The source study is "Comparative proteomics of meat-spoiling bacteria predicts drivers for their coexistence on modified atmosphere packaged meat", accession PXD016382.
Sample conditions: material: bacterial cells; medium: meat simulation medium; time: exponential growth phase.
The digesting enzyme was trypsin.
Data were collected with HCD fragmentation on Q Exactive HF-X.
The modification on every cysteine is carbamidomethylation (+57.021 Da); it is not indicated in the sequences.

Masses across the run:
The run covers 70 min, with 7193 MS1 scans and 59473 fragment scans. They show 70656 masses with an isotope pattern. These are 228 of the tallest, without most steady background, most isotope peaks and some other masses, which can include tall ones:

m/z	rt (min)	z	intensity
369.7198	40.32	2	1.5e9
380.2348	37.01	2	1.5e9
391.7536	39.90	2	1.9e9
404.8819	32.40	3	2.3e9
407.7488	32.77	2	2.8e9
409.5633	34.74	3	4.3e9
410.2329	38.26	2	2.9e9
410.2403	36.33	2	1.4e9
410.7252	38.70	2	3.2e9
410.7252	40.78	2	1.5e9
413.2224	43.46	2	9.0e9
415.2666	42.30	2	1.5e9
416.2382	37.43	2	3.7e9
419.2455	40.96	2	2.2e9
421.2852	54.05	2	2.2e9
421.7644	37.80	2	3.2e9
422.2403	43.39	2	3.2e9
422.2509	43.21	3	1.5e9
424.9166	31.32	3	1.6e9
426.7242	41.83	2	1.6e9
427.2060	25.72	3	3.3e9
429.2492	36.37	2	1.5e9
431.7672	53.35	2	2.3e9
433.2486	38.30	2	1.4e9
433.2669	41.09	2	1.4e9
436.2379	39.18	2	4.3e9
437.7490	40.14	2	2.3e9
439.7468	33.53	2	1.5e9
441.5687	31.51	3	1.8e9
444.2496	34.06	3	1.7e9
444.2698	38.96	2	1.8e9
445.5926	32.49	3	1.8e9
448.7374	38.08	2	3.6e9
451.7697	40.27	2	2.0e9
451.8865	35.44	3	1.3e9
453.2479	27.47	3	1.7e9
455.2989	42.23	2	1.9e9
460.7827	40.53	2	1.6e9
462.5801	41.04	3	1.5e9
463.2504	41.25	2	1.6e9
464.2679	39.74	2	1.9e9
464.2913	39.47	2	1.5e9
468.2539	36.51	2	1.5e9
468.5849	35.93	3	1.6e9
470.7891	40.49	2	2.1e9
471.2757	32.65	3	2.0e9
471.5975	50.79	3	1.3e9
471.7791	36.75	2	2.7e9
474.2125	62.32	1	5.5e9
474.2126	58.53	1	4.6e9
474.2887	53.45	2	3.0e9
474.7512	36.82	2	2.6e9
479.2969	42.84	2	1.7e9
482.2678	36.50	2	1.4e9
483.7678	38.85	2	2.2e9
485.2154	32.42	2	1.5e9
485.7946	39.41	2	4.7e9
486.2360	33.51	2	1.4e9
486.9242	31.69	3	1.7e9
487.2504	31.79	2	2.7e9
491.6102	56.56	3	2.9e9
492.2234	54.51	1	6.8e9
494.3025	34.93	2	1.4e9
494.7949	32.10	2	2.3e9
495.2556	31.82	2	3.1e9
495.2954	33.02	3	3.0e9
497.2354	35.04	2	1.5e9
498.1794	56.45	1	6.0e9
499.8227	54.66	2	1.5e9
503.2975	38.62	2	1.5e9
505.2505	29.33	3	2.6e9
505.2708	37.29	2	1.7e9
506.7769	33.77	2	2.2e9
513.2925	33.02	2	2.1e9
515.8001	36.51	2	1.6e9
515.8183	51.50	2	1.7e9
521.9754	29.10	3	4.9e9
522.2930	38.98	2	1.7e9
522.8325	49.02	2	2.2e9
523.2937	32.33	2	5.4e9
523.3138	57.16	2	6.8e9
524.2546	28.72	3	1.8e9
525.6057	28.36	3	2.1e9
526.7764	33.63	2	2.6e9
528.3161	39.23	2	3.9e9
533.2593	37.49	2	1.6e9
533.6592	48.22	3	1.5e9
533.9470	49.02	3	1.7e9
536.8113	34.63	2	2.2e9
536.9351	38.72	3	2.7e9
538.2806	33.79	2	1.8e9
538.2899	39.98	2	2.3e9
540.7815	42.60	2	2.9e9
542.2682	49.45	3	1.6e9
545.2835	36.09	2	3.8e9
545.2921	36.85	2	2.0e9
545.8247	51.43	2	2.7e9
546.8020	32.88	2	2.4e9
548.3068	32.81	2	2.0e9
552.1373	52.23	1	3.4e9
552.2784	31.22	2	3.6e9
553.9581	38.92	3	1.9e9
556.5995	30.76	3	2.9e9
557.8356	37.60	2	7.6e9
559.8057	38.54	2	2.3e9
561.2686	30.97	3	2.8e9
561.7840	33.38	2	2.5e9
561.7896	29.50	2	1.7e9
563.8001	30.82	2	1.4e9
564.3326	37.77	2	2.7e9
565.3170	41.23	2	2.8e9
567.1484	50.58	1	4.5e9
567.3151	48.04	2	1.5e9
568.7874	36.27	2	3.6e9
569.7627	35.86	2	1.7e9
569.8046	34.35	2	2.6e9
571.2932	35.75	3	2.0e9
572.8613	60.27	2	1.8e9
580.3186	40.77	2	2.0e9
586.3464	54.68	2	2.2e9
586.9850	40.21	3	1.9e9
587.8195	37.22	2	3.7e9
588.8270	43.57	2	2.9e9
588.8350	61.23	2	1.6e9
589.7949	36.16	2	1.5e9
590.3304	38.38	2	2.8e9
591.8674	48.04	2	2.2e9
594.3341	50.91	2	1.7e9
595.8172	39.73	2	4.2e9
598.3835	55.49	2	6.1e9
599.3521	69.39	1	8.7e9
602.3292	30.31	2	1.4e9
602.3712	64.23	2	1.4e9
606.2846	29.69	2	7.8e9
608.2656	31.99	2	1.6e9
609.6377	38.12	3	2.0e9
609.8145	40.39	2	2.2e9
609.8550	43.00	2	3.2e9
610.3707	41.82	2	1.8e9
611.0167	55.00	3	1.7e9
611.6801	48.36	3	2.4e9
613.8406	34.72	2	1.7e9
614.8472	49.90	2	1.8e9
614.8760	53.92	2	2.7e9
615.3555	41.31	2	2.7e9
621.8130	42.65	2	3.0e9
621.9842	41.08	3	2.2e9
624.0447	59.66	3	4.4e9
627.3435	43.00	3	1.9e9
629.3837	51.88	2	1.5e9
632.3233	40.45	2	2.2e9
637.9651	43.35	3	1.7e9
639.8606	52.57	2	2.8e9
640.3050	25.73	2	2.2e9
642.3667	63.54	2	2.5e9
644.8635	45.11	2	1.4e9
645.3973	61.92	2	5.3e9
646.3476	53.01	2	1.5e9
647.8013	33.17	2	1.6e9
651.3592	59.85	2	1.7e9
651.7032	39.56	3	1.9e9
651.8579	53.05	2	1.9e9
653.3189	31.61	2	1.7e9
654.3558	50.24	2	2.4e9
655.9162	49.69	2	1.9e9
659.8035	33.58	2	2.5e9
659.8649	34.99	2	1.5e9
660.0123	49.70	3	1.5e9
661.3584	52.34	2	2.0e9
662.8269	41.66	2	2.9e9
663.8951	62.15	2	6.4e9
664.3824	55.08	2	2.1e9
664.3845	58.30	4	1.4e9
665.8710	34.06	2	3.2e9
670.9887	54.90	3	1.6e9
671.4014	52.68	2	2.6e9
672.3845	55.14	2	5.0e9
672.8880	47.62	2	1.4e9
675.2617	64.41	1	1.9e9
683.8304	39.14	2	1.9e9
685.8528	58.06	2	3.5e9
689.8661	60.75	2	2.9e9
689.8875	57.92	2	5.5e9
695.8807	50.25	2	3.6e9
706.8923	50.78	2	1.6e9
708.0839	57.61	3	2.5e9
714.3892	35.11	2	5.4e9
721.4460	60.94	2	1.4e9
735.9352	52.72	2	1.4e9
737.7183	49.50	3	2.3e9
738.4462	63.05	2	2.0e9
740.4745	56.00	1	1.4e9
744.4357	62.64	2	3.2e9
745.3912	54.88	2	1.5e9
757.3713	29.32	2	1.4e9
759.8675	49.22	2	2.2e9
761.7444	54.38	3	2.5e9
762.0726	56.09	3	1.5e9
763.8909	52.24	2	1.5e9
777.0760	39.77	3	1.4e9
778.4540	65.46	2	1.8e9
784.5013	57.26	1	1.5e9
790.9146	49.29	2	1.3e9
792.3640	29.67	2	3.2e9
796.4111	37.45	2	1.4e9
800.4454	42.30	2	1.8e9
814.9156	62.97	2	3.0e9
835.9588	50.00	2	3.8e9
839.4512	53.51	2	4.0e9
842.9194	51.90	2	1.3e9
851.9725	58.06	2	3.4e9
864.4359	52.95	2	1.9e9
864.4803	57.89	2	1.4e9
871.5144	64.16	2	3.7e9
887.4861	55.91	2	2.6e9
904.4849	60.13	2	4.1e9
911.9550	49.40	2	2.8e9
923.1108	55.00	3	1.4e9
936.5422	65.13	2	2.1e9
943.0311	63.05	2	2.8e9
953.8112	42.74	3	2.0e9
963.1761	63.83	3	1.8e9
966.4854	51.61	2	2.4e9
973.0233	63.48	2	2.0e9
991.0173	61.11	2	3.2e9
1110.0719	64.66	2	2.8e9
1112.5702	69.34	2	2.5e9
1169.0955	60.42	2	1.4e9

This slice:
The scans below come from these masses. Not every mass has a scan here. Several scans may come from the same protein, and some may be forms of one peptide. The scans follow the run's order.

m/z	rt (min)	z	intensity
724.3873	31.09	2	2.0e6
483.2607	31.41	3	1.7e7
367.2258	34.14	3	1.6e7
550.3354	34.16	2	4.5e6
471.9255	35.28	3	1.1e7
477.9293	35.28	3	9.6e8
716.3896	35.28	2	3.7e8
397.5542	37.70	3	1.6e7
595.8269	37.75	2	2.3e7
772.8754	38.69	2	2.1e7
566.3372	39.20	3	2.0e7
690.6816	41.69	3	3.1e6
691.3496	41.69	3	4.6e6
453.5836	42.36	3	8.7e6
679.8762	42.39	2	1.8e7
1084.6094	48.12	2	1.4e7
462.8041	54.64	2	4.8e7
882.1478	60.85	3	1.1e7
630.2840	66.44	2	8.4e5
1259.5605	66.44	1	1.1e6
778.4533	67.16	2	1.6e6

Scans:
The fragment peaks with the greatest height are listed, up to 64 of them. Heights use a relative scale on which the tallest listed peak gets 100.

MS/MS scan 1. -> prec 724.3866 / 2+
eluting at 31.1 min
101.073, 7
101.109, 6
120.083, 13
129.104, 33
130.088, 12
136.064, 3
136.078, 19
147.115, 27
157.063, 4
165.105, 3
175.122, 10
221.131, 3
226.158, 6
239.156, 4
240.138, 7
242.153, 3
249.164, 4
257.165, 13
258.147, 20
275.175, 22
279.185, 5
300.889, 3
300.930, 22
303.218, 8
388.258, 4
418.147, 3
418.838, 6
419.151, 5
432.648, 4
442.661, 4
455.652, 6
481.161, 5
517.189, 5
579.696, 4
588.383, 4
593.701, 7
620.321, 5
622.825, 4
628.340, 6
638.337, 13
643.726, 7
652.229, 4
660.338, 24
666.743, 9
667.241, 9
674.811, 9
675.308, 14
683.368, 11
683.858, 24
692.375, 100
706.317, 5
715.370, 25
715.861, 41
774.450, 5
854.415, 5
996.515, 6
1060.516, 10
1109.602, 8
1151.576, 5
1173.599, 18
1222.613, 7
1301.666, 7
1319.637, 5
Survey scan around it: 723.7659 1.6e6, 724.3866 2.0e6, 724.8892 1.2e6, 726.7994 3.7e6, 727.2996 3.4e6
Peak annotations: 147.12 y1; 275.18 y2; 388.26 y3; 588.38 y5; 774.45 y7; 1151.58 y10; 1222.61 y11; 660.34 y12^2; 226.16 b2; 1060.52 b10; 1173.60 b11; 1301.67 b12; 129.10 y1-H2O; 130.09 y1-NH3; 257.17 y2-H2O; 258.15 y2-NH3; 628.34 y12-CH4SO^2; 279.19 b3-H2O; 996.52 b10-CH4SO; 1109.60 b11-CH4SO; 101.11 a1; 101.07 imm(Q)
Likeliest peptide: KPAEM(ox)TGESLIQK [firm]
Source protein: 2,3-bisphosphoglycerate-independent phosphoglycerate mutase (gpmI, A0A2R7ZYQ7)

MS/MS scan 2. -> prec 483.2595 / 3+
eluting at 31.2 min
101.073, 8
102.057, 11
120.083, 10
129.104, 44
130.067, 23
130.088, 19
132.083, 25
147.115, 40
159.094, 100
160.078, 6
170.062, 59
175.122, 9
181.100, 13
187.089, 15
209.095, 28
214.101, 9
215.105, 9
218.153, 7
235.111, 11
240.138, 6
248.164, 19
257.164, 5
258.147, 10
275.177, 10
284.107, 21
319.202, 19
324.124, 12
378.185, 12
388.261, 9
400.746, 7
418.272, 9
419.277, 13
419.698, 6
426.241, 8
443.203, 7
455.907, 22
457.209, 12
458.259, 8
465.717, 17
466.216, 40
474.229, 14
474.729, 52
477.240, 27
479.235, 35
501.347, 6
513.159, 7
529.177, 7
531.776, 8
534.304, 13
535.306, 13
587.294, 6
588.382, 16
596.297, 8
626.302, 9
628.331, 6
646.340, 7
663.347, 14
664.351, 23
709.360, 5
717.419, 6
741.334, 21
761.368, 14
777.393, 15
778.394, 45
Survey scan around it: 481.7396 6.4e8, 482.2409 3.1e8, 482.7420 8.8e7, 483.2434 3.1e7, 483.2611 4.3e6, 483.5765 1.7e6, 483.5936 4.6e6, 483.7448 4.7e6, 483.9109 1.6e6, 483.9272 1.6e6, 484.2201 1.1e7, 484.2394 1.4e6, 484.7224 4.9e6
Same neutral mass as scan 1, at another charge and at about the same time. Shared peaks include scan 1's y1, y2, y3 and y5.
Peak annotations: 147.12 y1; 275.18 y2; 388.26 y3; 501.35 y4; 588.38 y5; 717.42 y6; 426.24 b4; 129.10 y1-H2O; 130.09 y1-NH3; 257.16 y2-H2O; 258.15 y2-NH3; 101.07 imm(Q); 102.06 imm(E)
Likeliest peptide: KPAEM(ox)TGESLIQK [good]
Source protein: 2,3-bisphosphoglycerate-independent phosphoglycerate mutase (gpmI, A0A2R7ZYQ7)
Likely also present: EPDFTCAK/2 at m/z 484.22, with 218.15 y2; 378.19 y3; 479.24 y4; 626.30 y5; 741.33 y6

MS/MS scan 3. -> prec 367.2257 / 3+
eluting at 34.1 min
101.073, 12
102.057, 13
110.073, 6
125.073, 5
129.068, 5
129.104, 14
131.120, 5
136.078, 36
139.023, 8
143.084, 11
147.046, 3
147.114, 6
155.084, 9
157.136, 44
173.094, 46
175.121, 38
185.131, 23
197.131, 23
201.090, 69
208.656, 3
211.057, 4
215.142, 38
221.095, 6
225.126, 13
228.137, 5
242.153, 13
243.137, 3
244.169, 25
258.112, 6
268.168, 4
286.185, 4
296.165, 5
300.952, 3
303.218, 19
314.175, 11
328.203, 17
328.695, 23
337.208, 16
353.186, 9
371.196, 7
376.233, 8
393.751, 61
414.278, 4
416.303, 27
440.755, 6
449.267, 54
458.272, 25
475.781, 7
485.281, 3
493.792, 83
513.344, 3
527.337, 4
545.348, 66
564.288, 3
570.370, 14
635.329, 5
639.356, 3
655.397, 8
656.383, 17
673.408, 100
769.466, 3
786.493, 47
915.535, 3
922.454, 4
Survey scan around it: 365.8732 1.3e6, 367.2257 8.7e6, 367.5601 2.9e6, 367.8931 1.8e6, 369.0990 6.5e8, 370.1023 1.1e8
Peak annotations: 175.12 y1; 303.22 y2; 416.30 y3; 208.66 y3^2; 545.35 y4; 673.41 y5; 337.21 y5^2; 786.49 y6; 393.75 y6^2; 915.54 y7; 458.27 y7^2; 493.79 y8^2; 185.13 b2; 314.18 b3; 527.34 y4-H2O; 655.40 y5-H2O; 656.38 y5-NH3; 328.20 y5-H2O^2; 328.70 y5-NH3^2; 769.47 y6-NH3; 449.27 y7-H2O^2; 485.28 y8-NH3^2; 296.17 b3-H2O; 157.14 a2; 173.09 internal-AE-CO; 201.09 internal-AE; 215.14 internal-EI-CO; 225.13 internal-EI-H2O; 242.15 internal-IQ; 243.14 internal-EI; 258.11 internal-QE; 353.19 internal-EIQ-H2O; 371.20 internal-EIQ; 101.07 imm(Q); 102.06 imm(E)
Likeliest peptide: IAEIQELKR [firm]
Source protein: Permease IIC component (MX635_03810, A0AAW8RBA6)

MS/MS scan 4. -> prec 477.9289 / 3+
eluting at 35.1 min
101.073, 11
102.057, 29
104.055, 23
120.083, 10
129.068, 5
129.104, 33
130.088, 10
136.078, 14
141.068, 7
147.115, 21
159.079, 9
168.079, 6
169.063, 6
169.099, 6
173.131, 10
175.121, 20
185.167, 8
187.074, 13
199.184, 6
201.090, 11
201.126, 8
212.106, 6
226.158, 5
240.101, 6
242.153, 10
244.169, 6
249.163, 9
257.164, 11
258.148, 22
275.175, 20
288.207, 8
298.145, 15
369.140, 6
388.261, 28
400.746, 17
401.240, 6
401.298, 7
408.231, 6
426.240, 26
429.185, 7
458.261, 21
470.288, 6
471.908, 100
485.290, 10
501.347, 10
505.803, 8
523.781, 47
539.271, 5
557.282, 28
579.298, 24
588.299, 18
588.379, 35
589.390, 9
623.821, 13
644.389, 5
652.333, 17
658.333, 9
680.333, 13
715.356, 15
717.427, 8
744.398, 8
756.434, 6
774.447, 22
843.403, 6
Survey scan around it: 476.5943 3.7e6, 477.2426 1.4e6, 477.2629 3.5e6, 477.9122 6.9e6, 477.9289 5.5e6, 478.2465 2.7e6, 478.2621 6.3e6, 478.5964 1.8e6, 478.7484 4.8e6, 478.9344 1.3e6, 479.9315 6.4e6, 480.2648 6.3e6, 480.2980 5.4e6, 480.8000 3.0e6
Relative to scan 2, the neutral mass is about 15.99 Da lighter. The peaks in common include that scan's b4, y1, y2, y3, y4, y5 and y6.
Peak annotations: 147.12 y1; 275.18 y2; 388.26 y3; 501.35 y4; 588.38 y5; 717.43 y6; 774.45 y7; 652.33 y12^2; 226.16 b2; 426.24 b4; 557.28 b5; 658.33 b6; 715.36 b7; 579.30 b11^2; 129.10 y1-H2O; 130.09 y1-NH3; 257.16 y2-H2O; 258.15 y2-NH3; 756.43 y7-H2O; 408.23 b4-H2O; 539.27 b5-H2O; 298.15 internal-PAE; 429.19 internal-PAEM; 101.07 imm(Q); 102.06 imm(E); 104.06 imm(M)
Likeliest peptide: KPAEMTGESLIQK [firm]
Source protein: 2,3-bisphosphoglycerate-independent phosphoglycerate mutase (gpmI, A0A2R7ZYQ7)

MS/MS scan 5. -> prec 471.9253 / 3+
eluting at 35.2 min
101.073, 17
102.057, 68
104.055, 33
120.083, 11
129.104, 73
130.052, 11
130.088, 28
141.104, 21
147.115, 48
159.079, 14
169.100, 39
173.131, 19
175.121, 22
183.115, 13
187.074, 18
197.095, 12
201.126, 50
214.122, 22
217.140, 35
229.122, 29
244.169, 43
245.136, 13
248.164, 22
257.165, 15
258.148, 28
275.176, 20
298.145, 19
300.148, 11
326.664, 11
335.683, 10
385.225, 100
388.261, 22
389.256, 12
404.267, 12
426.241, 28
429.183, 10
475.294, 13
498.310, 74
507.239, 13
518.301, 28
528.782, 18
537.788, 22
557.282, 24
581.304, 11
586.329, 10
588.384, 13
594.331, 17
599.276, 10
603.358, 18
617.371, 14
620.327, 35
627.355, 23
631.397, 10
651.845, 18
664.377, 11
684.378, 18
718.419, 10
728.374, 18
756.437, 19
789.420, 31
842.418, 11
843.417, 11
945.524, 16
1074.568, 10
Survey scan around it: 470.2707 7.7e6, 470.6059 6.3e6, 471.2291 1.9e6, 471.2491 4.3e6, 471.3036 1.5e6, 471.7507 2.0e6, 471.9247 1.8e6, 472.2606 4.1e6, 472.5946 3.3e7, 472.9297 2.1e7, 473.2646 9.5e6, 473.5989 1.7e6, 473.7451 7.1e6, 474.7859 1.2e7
Peak annotations: 147.12 y1; 275.18 y2; 388.26 y3; 588.38 y5; 756.44 y7; 426.24 b4; 557.28 b5; 129.10 y1-H2O; 130.09 y1-NH3; 257.17 y2-H2O; 258.15 y2-NH3; 101.07 imm(Q); 102.06 imm(E); 104.06 imm(M)
Likeliest peptide: KPAEMTGE(-h2o)SLIQK [speculative] or KPAEMT(-h2o)GESLIQK [speculative]
The peaks do not settle the modification site.
Source protein: 2,3-bisphosphoglycerate-independent phosphoglycerate mutase (gpmI, A0A2R7ZYQ7), if the peptide is right

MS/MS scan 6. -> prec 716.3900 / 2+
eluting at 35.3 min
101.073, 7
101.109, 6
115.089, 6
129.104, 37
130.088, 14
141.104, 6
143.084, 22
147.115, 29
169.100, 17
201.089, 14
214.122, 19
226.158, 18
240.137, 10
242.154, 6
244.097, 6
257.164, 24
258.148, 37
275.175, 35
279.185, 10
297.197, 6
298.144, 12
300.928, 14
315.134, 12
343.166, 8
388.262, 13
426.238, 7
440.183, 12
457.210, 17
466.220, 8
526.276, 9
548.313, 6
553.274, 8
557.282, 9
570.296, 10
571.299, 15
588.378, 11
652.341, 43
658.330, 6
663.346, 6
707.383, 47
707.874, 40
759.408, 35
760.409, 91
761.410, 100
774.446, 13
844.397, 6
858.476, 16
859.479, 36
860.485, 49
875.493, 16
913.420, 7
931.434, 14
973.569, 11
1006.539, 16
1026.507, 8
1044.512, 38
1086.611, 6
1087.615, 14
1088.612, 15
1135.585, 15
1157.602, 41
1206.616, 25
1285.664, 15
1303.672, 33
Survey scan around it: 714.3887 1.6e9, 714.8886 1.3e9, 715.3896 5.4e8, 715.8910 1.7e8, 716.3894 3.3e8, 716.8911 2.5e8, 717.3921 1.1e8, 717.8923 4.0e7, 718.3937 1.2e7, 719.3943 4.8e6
The same neutral mass as scan 4, at another charge and at about the same time. Shared peaks include scan 4's b5, b6, y1, y2, y3, y5, y7 and y12^2.
Peak annotations: 147.12 y1; 275.18 y2; 388.26 y3; 588.38 y5; 774.45 y7; 875.49 y8; 1006.54 y9; 1135.59 y10; 1206.62 y11; 1303.67 y12; 652.34 y12^2; 226.16 b2; 297.20 b3; 426.24 b4; 557.28 b5; 658.33 b6; 844.40 b8; 931.43 b9; 466.22 b9^2; 1044.51 b10; 1157.60 b11; 1285.66 b12; 129.10 y1-H2O; 130.09 y1-NH3; 257.16 y2-H2O; 258.15 y2-NH3; 858.48 y8-NH3; 279.19 b3-H2O; 913.42 b9-H2O; 457.21 b9-H2O^2; 1026.51 b10-H2O; 570.30 b11-H2O^2; 101.11 a1; 707.38 precursor-H2O^2; 707.87 precursor-NH3^2; 141.10 internal-PA-CO; 169.10 internal-PA; 201.09 internal-AE; 242.15 internal-IQ; 298.14 internal-PAE; 101.07 imm(Q)
Likeliest peptide: KPAEMTGESLIQK [firm]
Source protein: 2,3-bisphosphoglycerate-independent phosphoglycerate mutase (gpmI, A0A2R7ZYQ7)

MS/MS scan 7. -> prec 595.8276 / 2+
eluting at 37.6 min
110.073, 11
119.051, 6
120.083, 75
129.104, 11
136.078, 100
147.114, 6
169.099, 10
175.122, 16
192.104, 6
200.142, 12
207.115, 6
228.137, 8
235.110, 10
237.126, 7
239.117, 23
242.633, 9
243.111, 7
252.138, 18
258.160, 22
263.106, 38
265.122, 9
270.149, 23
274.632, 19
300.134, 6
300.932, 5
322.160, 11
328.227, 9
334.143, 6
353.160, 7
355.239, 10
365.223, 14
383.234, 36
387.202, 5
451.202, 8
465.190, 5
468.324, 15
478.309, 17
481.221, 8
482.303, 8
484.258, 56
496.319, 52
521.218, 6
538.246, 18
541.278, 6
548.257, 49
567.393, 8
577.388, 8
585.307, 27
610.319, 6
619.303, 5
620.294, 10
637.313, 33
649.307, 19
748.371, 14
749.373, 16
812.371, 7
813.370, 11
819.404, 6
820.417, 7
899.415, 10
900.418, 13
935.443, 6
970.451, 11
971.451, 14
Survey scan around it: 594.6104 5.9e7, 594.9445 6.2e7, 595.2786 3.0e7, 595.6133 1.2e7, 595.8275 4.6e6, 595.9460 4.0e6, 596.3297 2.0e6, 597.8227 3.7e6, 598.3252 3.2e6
Peak annotations: 147.11 y1; 228.14 b2; 129.10 y1-H2O; 200.14 a2; 110.07 imm(H); 120.08 imm(F); 136.08 imm(Y)
Likeliest peptide: NLVHFAAYQK [tentative]
Source protein: YdhG-like domain-containing protein (CKN69_03200, A0A7Z8CZT5), if the peptide is right

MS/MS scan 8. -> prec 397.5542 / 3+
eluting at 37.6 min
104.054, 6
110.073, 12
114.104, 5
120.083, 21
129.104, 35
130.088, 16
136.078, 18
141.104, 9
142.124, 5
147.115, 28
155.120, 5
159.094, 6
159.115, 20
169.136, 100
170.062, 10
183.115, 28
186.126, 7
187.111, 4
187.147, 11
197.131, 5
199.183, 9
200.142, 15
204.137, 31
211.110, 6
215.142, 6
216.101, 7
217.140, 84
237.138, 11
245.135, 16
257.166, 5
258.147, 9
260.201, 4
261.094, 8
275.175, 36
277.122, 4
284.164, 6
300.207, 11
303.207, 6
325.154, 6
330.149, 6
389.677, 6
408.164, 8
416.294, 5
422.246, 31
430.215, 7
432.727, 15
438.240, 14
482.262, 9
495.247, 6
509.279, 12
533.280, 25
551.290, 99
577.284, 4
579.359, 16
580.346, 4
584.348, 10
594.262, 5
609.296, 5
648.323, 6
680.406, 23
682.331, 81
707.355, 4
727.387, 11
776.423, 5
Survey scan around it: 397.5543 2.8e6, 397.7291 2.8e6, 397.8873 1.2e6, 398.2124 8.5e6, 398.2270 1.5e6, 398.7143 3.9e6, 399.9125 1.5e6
Peak annotations: 147.12 y1; 275.18 y2; 438.24 y3; 509.28 y4; 727.39 y6; 432.73 y7^2; 482.26 y8^2; 129.10 y1-H2O; 130.09 y1-NH3; 257.17 y2-H2O; 258.15 y2-NH3; 211.11 b2-NH3; 200.14 a2; 110.07 imm(H); 120.08 imm(F); 136.08 imm(Y)
Likeliest peptide: NLVHFAAYQK [firm]
Source protein: YdhG-like domain-containing protein (CKN69_03200, A0A7Z8CZT5)

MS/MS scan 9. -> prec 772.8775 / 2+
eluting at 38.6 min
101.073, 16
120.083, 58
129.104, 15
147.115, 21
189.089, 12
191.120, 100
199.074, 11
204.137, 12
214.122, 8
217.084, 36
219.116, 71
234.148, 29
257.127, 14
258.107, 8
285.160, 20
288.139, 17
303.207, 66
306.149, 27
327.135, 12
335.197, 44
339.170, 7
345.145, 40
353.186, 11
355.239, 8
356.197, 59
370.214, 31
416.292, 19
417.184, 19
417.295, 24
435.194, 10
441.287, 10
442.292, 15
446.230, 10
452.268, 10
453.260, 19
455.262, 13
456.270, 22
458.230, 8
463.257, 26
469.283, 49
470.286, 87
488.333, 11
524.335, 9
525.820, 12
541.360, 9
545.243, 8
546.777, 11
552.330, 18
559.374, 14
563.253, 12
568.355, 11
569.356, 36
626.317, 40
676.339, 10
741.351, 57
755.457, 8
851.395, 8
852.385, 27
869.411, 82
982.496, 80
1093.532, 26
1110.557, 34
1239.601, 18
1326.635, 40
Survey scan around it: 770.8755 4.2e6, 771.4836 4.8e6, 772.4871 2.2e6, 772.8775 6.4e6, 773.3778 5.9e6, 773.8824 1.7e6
Peak annotations: 147.12 y1; 234.15 y2; 335.20 y3; 463.26 y4; 626.32 y5; 741.35 y6; 869.41 y7; 982.50 y8; 1110.56 y9; 1239.60 y10; 1326.64 y11; 219.12 b2; 306.15 b3; 435.19 b4; 563.25 b5; 676.34 b6; 129.10 y1-H2O; 446.23 y4-NH3; 851.40 y7-H2O; 852.39 y7-NH3; 1093.53 y9-NH3; 546.78 y9-H2O^2; 288.14 b3-H2O; 417.18 b4-H2O; 545.24 b5-H2O; 191.12 a2; 189.09 internal-TS; 199.07 internal-SE-H2O; 217.08 internal-SE; 327.14 internal-SEQ-H2O; 345.15 internal-SEQ; 370.21 internal-QLQ; 458.23 internal-SEQL; 101.07 imm(Q); 120.08 imm(F)
Likeliest peptide: AFSEQLQDYQTSK [firm]
Source protein: YdhG-like domain-containing protein (CKN69_03200, A0A7Z8CZT5)

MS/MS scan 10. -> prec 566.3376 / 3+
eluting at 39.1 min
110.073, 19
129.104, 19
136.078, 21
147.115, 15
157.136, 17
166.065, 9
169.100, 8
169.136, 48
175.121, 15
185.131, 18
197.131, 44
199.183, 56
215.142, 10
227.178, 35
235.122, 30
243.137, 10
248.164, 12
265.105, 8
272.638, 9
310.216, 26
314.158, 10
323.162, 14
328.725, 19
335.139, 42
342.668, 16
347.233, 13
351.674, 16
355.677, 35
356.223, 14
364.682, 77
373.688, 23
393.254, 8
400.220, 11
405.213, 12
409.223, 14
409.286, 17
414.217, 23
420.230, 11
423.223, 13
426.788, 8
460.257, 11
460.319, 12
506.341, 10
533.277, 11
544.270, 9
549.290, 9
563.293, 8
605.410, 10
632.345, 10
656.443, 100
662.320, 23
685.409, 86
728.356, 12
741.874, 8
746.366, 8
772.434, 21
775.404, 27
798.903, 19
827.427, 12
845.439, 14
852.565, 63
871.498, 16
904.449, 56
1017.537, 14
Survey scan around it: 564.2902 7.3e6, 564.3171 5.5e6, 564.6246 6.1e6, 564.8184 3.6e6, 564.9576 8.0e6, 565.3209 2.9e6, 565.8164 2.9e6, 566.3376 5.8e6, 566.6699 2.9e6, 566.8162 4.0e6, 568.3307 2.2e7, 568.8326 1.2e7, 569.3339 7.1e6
Peak annotations: 147.12 y1; 248.16 y2; 347.23 y3; 460.32 y4; 656.44 y6; 328.73 y6^2; 852.57 y8; 426.79 y8^2; 235.12 b2; 544.27 b5; 272.64 b5^2; 323.16 b6^2; 746.37 b7; 373.69 b7^2; 845.44 b8; 423.22 b8^2; 129.10 y1-H2O; 314.16 b6-H2O^2; 728.36 b7-H2O; 364.68 b7-H2O^2; 827.43 b8-H2O; 414.22 b8-H2O^2; 310.22 internal-PVI; 393.25 internal-VPVP; 409.29 internal-VPVI; 506.34 internal-PVPVI; 605.41 internal-PVPVIV; 110.07 imm(H)
Likeliest peptide: PHTAHTTVPVPVIVTK [firm]
Source protein: 2,3-bisphosphoglycerate-independent phosphoglycerate mutase (gpmI, A0A2R7ZYQ7)

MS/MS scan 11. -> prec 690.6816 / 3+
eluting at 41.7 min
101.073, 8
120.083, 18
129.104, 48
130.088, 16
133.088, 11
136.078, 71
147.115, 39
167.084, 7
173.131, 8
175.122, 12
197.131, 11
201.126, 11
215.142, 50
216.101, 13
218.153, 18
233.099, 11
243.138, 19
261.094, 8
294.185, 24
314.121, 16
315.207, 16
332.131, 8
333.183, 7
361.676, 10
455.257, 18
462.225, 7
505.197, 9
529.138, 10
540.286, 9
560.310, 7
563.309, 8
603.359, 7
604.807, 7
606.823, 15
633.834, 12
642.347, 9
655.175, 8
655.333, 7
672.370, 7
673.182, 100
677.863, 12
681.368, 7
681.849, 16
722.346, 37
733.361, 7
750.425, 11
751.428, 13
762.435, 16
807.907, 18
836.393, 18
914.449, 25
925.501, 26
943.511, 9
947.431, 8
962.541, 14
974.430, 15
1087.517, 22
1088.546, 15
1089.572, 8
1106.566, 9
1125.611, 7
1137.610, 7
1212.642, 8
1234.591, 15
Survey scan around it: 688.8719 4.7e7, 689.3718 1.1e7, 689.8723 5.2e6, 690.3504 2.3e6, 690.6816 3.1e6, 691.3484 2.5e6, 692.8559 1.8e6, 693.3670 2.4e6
Peak annotations: 147.12 y1; 218.15 y2; 333.18 y3; 462.23 y4; 722.35 y6; 361.68 y6^2; 836.39 y7; 914.45 y15^2; 243.14 b2; 943.51 b8; 129.10 y1-H2O; 130.09 y1-NH3; 201.13 y2-NH3; 947.43 y8-NH3; 762.44 b7-H2O; 925.50 b8-H2O; 215.14 a2; 505.20 internal-PYED; 101.07 imm(Q); 136.08 imm(Y)
Likeliest peptide: EIGIRPNYYQNPYEDAK [firm]
Source protein: Ribosomal-protein-alanine N-acetyltransferase (rimI, A0A2R7ZWF3)

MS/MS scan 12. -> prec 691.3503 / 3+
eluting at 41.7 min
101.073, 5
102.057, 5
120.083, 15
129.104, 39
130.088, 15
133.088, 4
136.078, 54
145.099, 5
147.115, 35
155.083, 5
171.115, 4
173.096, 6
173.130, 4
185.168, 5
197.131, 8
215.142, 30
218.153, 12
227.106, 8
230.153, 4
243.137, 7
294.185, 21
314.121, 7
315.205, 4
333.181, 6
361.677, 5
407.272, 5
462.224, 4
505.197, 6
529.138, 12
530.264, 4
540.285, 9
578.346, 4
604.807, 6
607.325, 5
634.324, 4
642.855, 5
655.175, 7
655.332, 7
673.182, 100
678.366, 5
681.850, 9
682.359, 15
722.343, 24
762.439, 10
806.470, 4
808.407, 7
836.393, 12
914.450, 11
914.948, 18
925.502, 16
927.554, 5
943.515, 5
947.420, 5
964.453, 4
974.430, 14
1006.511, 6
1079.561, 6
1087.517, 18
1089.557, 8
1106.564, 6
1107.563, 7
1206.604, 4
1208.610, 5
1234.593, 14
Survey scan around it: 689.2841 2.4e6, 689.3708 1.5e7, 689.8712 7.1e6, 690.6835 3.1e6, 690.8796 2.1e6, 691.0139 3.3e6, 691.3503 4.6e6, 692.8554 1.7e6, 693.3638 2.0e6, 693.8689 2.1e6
Peak annotations: 147.12 y1; 218.15 y2; 333.18 y3; 462.22 y4; 722.34 y6; 361.68 y6^2; 836.39 y7; 964.45 y8; 914.45 y15^2; 243.14 b2; 943.52 b8; 1106.56 b9; 129.10 y1-H2O; 130.09 y1-NH3; 947.42 y8-NH3; 762.44 b7-H2O; 925.50 b8-H2O; 1089.56 b9-NH3; 102.06 a1; 215.14 a2; 505.20 internal-PYED; 101.07 imm(Q); 136.08 imm(Y); 914.95 y15^2 13C; 1107.56 b9 13C
Likeliest peptide: EIGIRPNYYQNPYEDAK via the M+2 peak [firm]
Source protein: Ribosomal-protein-alanine N-acetyltransferase (rimI, A0A2R7ZWF3)

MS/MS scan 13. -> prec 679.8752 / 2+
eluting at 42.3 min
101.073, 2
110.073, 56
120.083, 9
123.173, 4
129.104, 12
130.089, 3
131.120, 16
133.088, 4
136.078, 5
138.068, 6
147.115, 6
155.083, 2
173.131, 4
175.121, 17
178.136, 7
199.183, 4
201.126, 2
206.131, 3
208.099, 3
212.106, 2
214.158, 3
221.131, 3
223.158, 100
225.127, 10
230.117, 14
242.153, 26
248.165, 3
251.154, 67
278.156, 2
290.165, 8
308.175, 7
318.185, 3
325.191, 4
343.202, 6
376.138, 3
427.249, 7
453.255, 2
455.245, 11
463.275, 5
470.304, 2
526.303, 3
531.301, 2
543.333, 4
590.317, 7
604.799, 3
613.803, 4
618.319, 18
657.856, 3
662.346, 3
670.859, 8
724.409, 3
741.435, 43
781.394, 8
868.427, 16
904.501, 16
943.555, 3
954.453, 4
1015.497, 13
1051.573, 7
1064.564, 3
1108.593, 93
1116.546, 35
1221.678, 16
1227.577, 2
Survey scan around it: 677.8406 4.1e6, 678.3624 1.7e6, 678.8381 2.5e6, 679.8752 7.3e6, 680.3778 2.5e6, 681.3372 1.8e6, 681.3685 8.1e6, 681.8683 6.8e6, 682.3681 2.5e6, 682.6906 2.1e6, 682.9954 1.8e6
Peak annotations: 175.12 y1; 543.33 y5; 741.44 y7; 904.50 y8; 1051.57 y9; 1108.59 y10; 1221.68 y11; 251.15 b2; 308.18 b3; 455.25 b4; 526.30 y5-NH3; 724.41 y7-NH3; 290.17 b3-H2O; 223.16 a2; 427.25 a4; 318.19 internal-IGF; 110.07 imm(H); 120.08 imm(F); 136.08 imm(Y)
Likeliest peptide: HIGFYPTPSAIR [firm]
Source protein: YdhG-like domain-containing protein (CKN69_03200, A0A7Z8CZT5)

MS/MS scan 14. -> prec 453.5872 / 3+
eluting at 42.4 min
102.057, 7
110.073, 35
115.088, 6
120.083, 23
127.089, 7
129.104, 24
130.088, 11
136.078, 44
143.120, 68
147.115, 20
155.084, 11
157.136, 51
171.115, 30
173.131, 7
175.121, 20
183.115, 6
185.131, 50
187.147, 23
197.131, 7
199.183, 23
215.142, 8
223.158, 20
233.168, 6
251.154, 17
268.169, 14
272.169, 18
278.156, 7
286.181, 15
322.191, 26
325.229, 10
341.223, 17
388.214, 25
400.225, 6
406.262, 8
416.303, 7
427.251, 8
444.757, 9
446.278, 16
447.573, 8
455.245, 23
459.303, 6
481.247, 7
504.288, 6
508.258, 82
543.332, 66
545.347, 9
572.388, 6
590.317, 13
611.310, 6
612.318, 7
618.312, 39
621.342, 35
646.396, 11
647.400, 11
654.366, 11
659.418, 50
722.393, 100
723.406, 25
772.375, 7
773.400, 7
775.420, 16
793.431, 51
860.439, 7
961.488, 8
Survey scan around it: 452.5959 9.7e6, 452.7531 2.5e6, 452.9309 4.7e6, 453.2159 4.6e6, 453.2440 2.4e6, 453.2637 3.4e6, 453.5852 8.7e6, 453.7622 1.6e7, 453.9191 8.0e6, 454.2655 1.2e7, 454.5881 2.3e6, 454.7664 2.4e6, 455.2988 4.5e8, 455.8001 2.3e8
The same neutral mass as scan 13, at another charge and at about the same time. Shared peaks include that scan's b2, b4, y1 and y5.
Peak annotations: 175.12 y1; 446.28 y4; 543.33 y5; 272.17 y5^2; 251.15 b2; 455.25 b4; 618.31 b5; 223.16 a2; 427.25 a4; 590.32 a5; 110.07 imm(H); 120.08 imm(F); 136.08 imm(Y)
Likeliest peptide: HIGFYPTPSAIR [firm]
Source protein: YdhG-like domain-containing protein (CKN69_03200, A0A7Z8CZT5)

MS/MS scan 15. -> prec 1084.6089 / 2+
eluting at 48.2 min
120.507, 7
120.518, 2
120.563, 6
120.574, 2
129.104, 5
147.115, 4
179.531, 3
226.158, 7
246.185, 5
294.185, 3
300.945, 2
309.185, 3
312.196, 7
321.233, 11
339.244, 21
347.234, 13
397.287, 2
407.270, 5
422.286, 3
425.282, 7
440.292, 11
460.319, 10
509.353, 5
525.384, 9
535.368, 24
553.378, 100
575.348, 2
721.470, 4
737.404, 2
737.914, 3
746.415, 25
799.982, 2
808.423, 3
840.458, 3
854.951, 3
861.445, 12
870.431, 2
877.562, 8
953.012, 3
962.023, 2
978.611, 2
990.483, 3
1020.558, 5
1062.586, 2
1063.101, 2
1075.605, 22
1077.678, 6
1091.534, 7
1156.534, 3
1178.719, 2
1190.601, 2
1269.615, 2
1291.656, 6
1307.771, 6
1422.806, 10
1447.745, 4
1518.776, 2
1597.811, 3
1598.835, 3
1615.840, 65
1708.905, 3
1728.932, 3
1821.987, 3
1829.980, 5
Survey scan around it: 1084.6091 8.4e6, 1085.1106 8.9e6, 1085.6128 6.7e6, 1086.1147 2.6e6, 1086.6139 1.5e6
Peak annotations: none
Likeliest peptide: unassigned

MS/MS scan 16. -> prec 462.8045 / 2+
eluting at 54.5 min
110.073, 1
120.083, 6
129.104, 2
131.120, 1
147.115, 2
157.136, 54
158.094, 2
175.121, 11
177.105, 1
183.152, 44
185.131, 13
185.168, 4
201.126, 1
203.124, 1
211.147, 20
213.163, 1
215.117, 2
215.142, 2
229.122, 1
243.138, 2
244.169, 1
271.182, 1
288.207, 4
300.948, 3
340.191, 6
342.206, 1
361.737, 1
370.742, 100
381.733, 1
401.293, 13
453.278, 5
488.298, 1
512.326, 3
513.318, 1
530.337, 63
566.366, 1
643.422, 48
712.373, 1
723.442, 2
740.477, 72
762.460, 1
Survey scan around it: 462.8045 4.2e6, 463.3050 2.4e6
Peak annotations: 175.12 y1; 288.21 y2; 401.29 y3; 530.34 y4; 643.42 y5; 740.48 y6; 370.74 y6^2; 185.13 b2; 158.09 y1-NH3; 271.18 y2-NH3; 512.33 y4-H2O; 361.74 y6-H2O^2; 157.14 a2; 183.15 internal-LP-CO; 211.15 internal-LP; 215.14 internal-LE-CO; 243.14 internal-LE; 340.19 internal-PLE; 453.28 internal-LPLE; 566.37 internal-PLELI
Likeliest peptide: ALPLELIR [firm]
Source protein: YdhG-like domain-containing protein (CKN69_03200, A0A7Z8CZT5)

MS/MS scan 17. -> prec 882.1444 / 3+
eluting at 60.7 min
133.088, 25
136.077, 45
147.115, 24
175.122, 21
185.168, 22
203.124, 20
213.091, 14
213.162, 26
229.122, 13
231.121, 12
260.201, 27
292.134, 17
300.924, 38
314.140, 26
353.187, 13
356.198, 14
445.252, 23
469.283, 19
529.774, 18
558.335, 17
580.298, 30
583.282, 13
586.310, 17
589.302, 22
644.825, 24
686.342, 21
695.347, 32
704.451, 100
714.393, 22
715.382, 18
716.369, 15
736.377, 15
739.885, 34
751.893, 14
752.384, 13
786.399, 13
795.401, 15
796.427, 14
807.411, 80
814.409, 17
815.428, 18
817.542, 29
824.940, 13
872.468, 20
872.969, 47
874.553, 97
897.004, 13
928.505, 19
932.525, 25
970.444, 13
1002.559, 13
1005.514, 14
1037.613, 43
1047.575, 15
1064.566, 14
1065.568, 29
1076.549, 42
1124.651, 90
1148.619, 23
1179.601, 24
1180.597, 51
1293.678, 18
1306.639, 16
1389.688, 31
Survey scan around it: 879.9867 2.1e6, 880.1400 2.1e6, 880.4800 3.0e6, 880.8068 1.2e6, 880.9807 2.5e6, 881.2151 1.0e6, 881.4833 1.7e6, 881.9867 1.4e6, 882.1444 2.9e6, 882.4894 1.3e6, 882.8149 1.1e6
Peak annotations: 147.12 y1; 260.20 y2; 704.45 y6; 874.55 y8; 1037.61 y9; 1124.65 y10; 229.12 b2; 736.38 b6; 807.41 b7; 1005.51 b9; 1076.55 b10; 589.30 b11^2; 1306.64 b12; 529.77 b10-H2O^2; 580.30 b11-H2O^2; 644.83 b12-H2O^2; 1389.69 b13-H2O; 695.35 b13-H2O^2; 751.89 b14-H2O^2; 752.38 b14-NH3^2; 795.40 b15-H2O^2; 185.17 internal-VL-CO; 213.16 internal-VL; 445.25 internal-PTFV; 558.34 internal-PTFVL; 136.08 imm(Y)
Likeliest peptide: DLIHQEAPTATETISYGIPTFVLK [good]
Source protein: YdhG-like domain-containing protein (CKN69_03200, A0A7Z8CZT5)

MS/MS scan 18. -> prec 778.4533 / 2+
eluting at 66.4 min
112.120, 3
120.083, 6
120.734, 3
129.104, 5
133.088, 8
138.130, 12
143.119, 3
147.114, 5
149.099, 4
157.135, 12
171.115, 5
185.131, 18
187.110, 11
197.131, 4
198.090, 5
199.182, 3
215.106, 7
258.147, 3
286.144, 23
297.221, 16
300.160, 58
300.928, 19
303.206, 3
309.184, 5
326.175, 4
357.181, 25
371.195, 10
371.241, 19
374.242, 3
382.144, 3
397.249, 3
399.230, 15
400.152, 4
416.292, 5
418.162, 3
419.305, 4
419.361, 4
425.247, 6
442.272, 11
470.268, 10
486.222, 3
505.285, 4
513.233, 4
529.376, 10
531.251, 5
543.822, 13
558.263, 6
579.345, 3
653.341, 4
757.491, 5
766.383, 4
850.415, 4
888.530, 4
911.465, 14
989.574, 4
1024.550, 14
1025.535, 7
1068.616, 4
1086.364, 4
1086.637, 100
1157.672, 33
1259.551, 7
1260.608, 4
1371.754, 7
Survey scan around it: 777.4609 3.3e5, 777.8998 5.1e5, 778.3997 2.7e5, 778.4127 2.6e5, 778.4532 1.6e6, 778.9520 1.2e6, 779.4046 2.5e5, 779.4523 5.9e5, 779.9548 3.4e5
Peak annotations: 147.11 y1; 303.21 y3; 416.29 y4; 529.38 y5; 757.49 y7; 888.53 y8; 989.57 y9; 1086.64 y10; 543.82 y10^2; 1157.67 y11; 579.35 y11^2; 185.13 b2; 300.16 b3; 399.23 b4; 470.27 b5; 129.10 y1-H2O; 1068.62 y10-H2O; 157.14 a2; 442.27 a5; 143.12 internal-VA-CO; 171.12 internal-VA; 187.11 internal-DV-CO; 215.11 internal-DV; 286.14 internal-ADV; 357.18 internal-ADVA; 558.26 internal-PTMLD
Likeliest peptide: LADVAPTMLDLLGVK [firm]
Source protein: 2,3-bisphosphoglycerate-independent phosphoglycerate mutase (gpmI, A0A2R7ZYQ7)
Likely also present: GSASDIIFQMMGGLK/2 at m/z 777.90, with 374.24 y4; 418.16 b5; 505.29 y5; 531.25 b6; 911.47 y8; 1024.55 y9

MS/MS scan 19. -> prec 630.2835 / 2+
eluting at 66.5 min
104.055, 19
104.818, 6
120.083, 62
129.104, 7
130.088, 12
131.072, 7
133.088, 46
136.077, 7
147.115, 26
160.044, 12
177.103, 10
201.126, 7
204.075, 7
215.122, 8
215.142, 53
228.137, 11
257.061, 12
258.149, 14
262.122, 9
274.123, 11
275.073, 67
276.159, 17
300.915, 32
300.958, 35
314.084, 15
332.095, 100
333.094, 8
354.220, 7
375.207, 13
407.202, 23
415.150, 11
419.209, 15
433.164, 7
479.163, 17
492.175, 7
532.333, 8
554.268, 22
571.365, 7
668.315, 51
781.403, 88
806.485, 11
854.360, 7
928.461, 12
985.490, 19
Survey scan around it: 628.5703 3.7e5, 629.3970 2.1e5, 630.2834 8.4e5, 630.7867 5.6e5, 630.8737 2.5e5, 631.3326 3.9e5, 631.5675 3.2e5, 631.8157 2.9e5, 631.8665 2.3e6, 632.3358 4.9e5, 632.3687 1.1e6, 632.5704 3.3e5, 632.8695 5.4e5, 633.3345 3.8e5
Peak annotations: 147.12 y1; 276.16 y2; 407.20 y3; 554.27 y4; 668.32 y5; 781.40 y6; 928.46 y7; 985.49 y8; 160.04 b1; 275.07 b2; 332.10 b3; 479.16 b4; 129.10 y1-H2O; 130.09 y1-NH3; 258.15 y2-H2O; 257.06 b2-H2O; 314.08 b3-H2O; 228.14 internal-IN; 262.12 internal-NF; 375.21 internal-FIN; 104.06 imm(M); 120.08 imm(F)
Likeliest peptide: (fo)-MDGFINFMEK [good]
Source protein: Permease IIC component (MX635_03810, A0AAW8RBA6)

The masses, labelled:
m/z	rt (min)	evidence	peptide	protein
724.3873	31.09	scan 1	KPAEM(ox)TGESLIQK	gpmI
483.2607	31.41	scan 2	KPAEM(ox)TGESLIQK	gpmI
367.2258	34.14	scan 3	IAEIQELKR	Permease IIC component (A0AAW8RBA6)
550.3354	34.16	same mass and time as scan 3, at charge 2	IAEIQELKR	Permease IIC component (A0AAW8RBA6)
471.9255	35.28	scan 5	KPAEMTGE(-h2o)SLIQK (only a guess)	gpmI, if the peptide is right
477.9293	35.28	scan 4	KPAEMTGESLIQK	gpmI
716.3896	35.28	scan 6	KPAEMTGESLIQK	gpmI
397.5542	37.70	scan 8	NLVHFAAYQK	YdhG-like domain-containing protein (A0A7Z8CZT5)
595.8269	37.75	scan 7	NLVHFAAYQK (uncertain)	YdhG-like domain-containing protein (A0A7Z8CZT5), if the peptide is right
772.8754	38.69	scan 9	AFSEQLQDYQTSK	YdhG-like domain-containing protein (A0A7Z8CZT5)
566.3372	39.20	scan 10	PHTAHTTVPVPVIVTK	gpmI
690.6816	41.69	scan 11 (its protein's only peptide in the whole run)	EIGIRPNYYQNPYEDAK	rimI (rests on one peptide)
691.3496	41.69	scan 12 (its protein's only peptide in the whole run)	EIGIRPNYYQNPYEDAK via the M+2 peak	rimI (rests on one peptide)
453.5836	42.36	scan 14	HIGFYPTPSAIR	YdhG-like domain-containing protein (A0A7Z8CZT5)
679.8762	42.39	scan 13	HIGFYPTPSAIR	YdhG-like domain-containing protein (A0A7Z8CZT5)
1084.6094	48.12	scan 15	unassigned	-
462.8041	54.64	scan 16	ALPLELIR	YdhG-like domain-containing protein (A0A7Z8CZT5)
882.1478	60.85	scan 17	DLIHQEAPTATETISYGIPTFVLK	YdhG-like domain-containing protein (A0A7Z8CZT5)
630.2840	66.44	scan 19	(fo)-MDGFINFMEK	Permease IIC component (A0AAW8RBA6)
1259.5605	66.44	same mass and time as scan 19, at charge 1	(fo)-MDGFINFMEK	Permease IIC component (A0AAW8RBA6)
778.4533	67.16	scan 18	LADVAPTMLDLLGVK	gpmI

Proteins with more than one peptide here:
- Scans 1, 2, 4, 6, 10 and 18: 3 peptides of 2,3-bisphosphoglycerate-independent phosphoglycerate mutase (gpmI, A0A2R7ZYQ7). These scans cover residues 456-471 and 482-509 of its 509 residues. Scan 5 may belong here too.
- Scans 3 and 19: 2 peptides of Permease IIC component (MX635_03810, A0AAW8RBA6). These scans cover residues 1-10 and 404-412 of its 417 residues.
- Scans 8, 9, 13, 14, 16 and 17: 5 peptides of YdhG-like domain-containing protein (CKN69_03200, A0A7Z8CZT5). These scans cover residues 28-51, 53-87 and 97-104 of its 117 residues. Scan 7 may belong here too.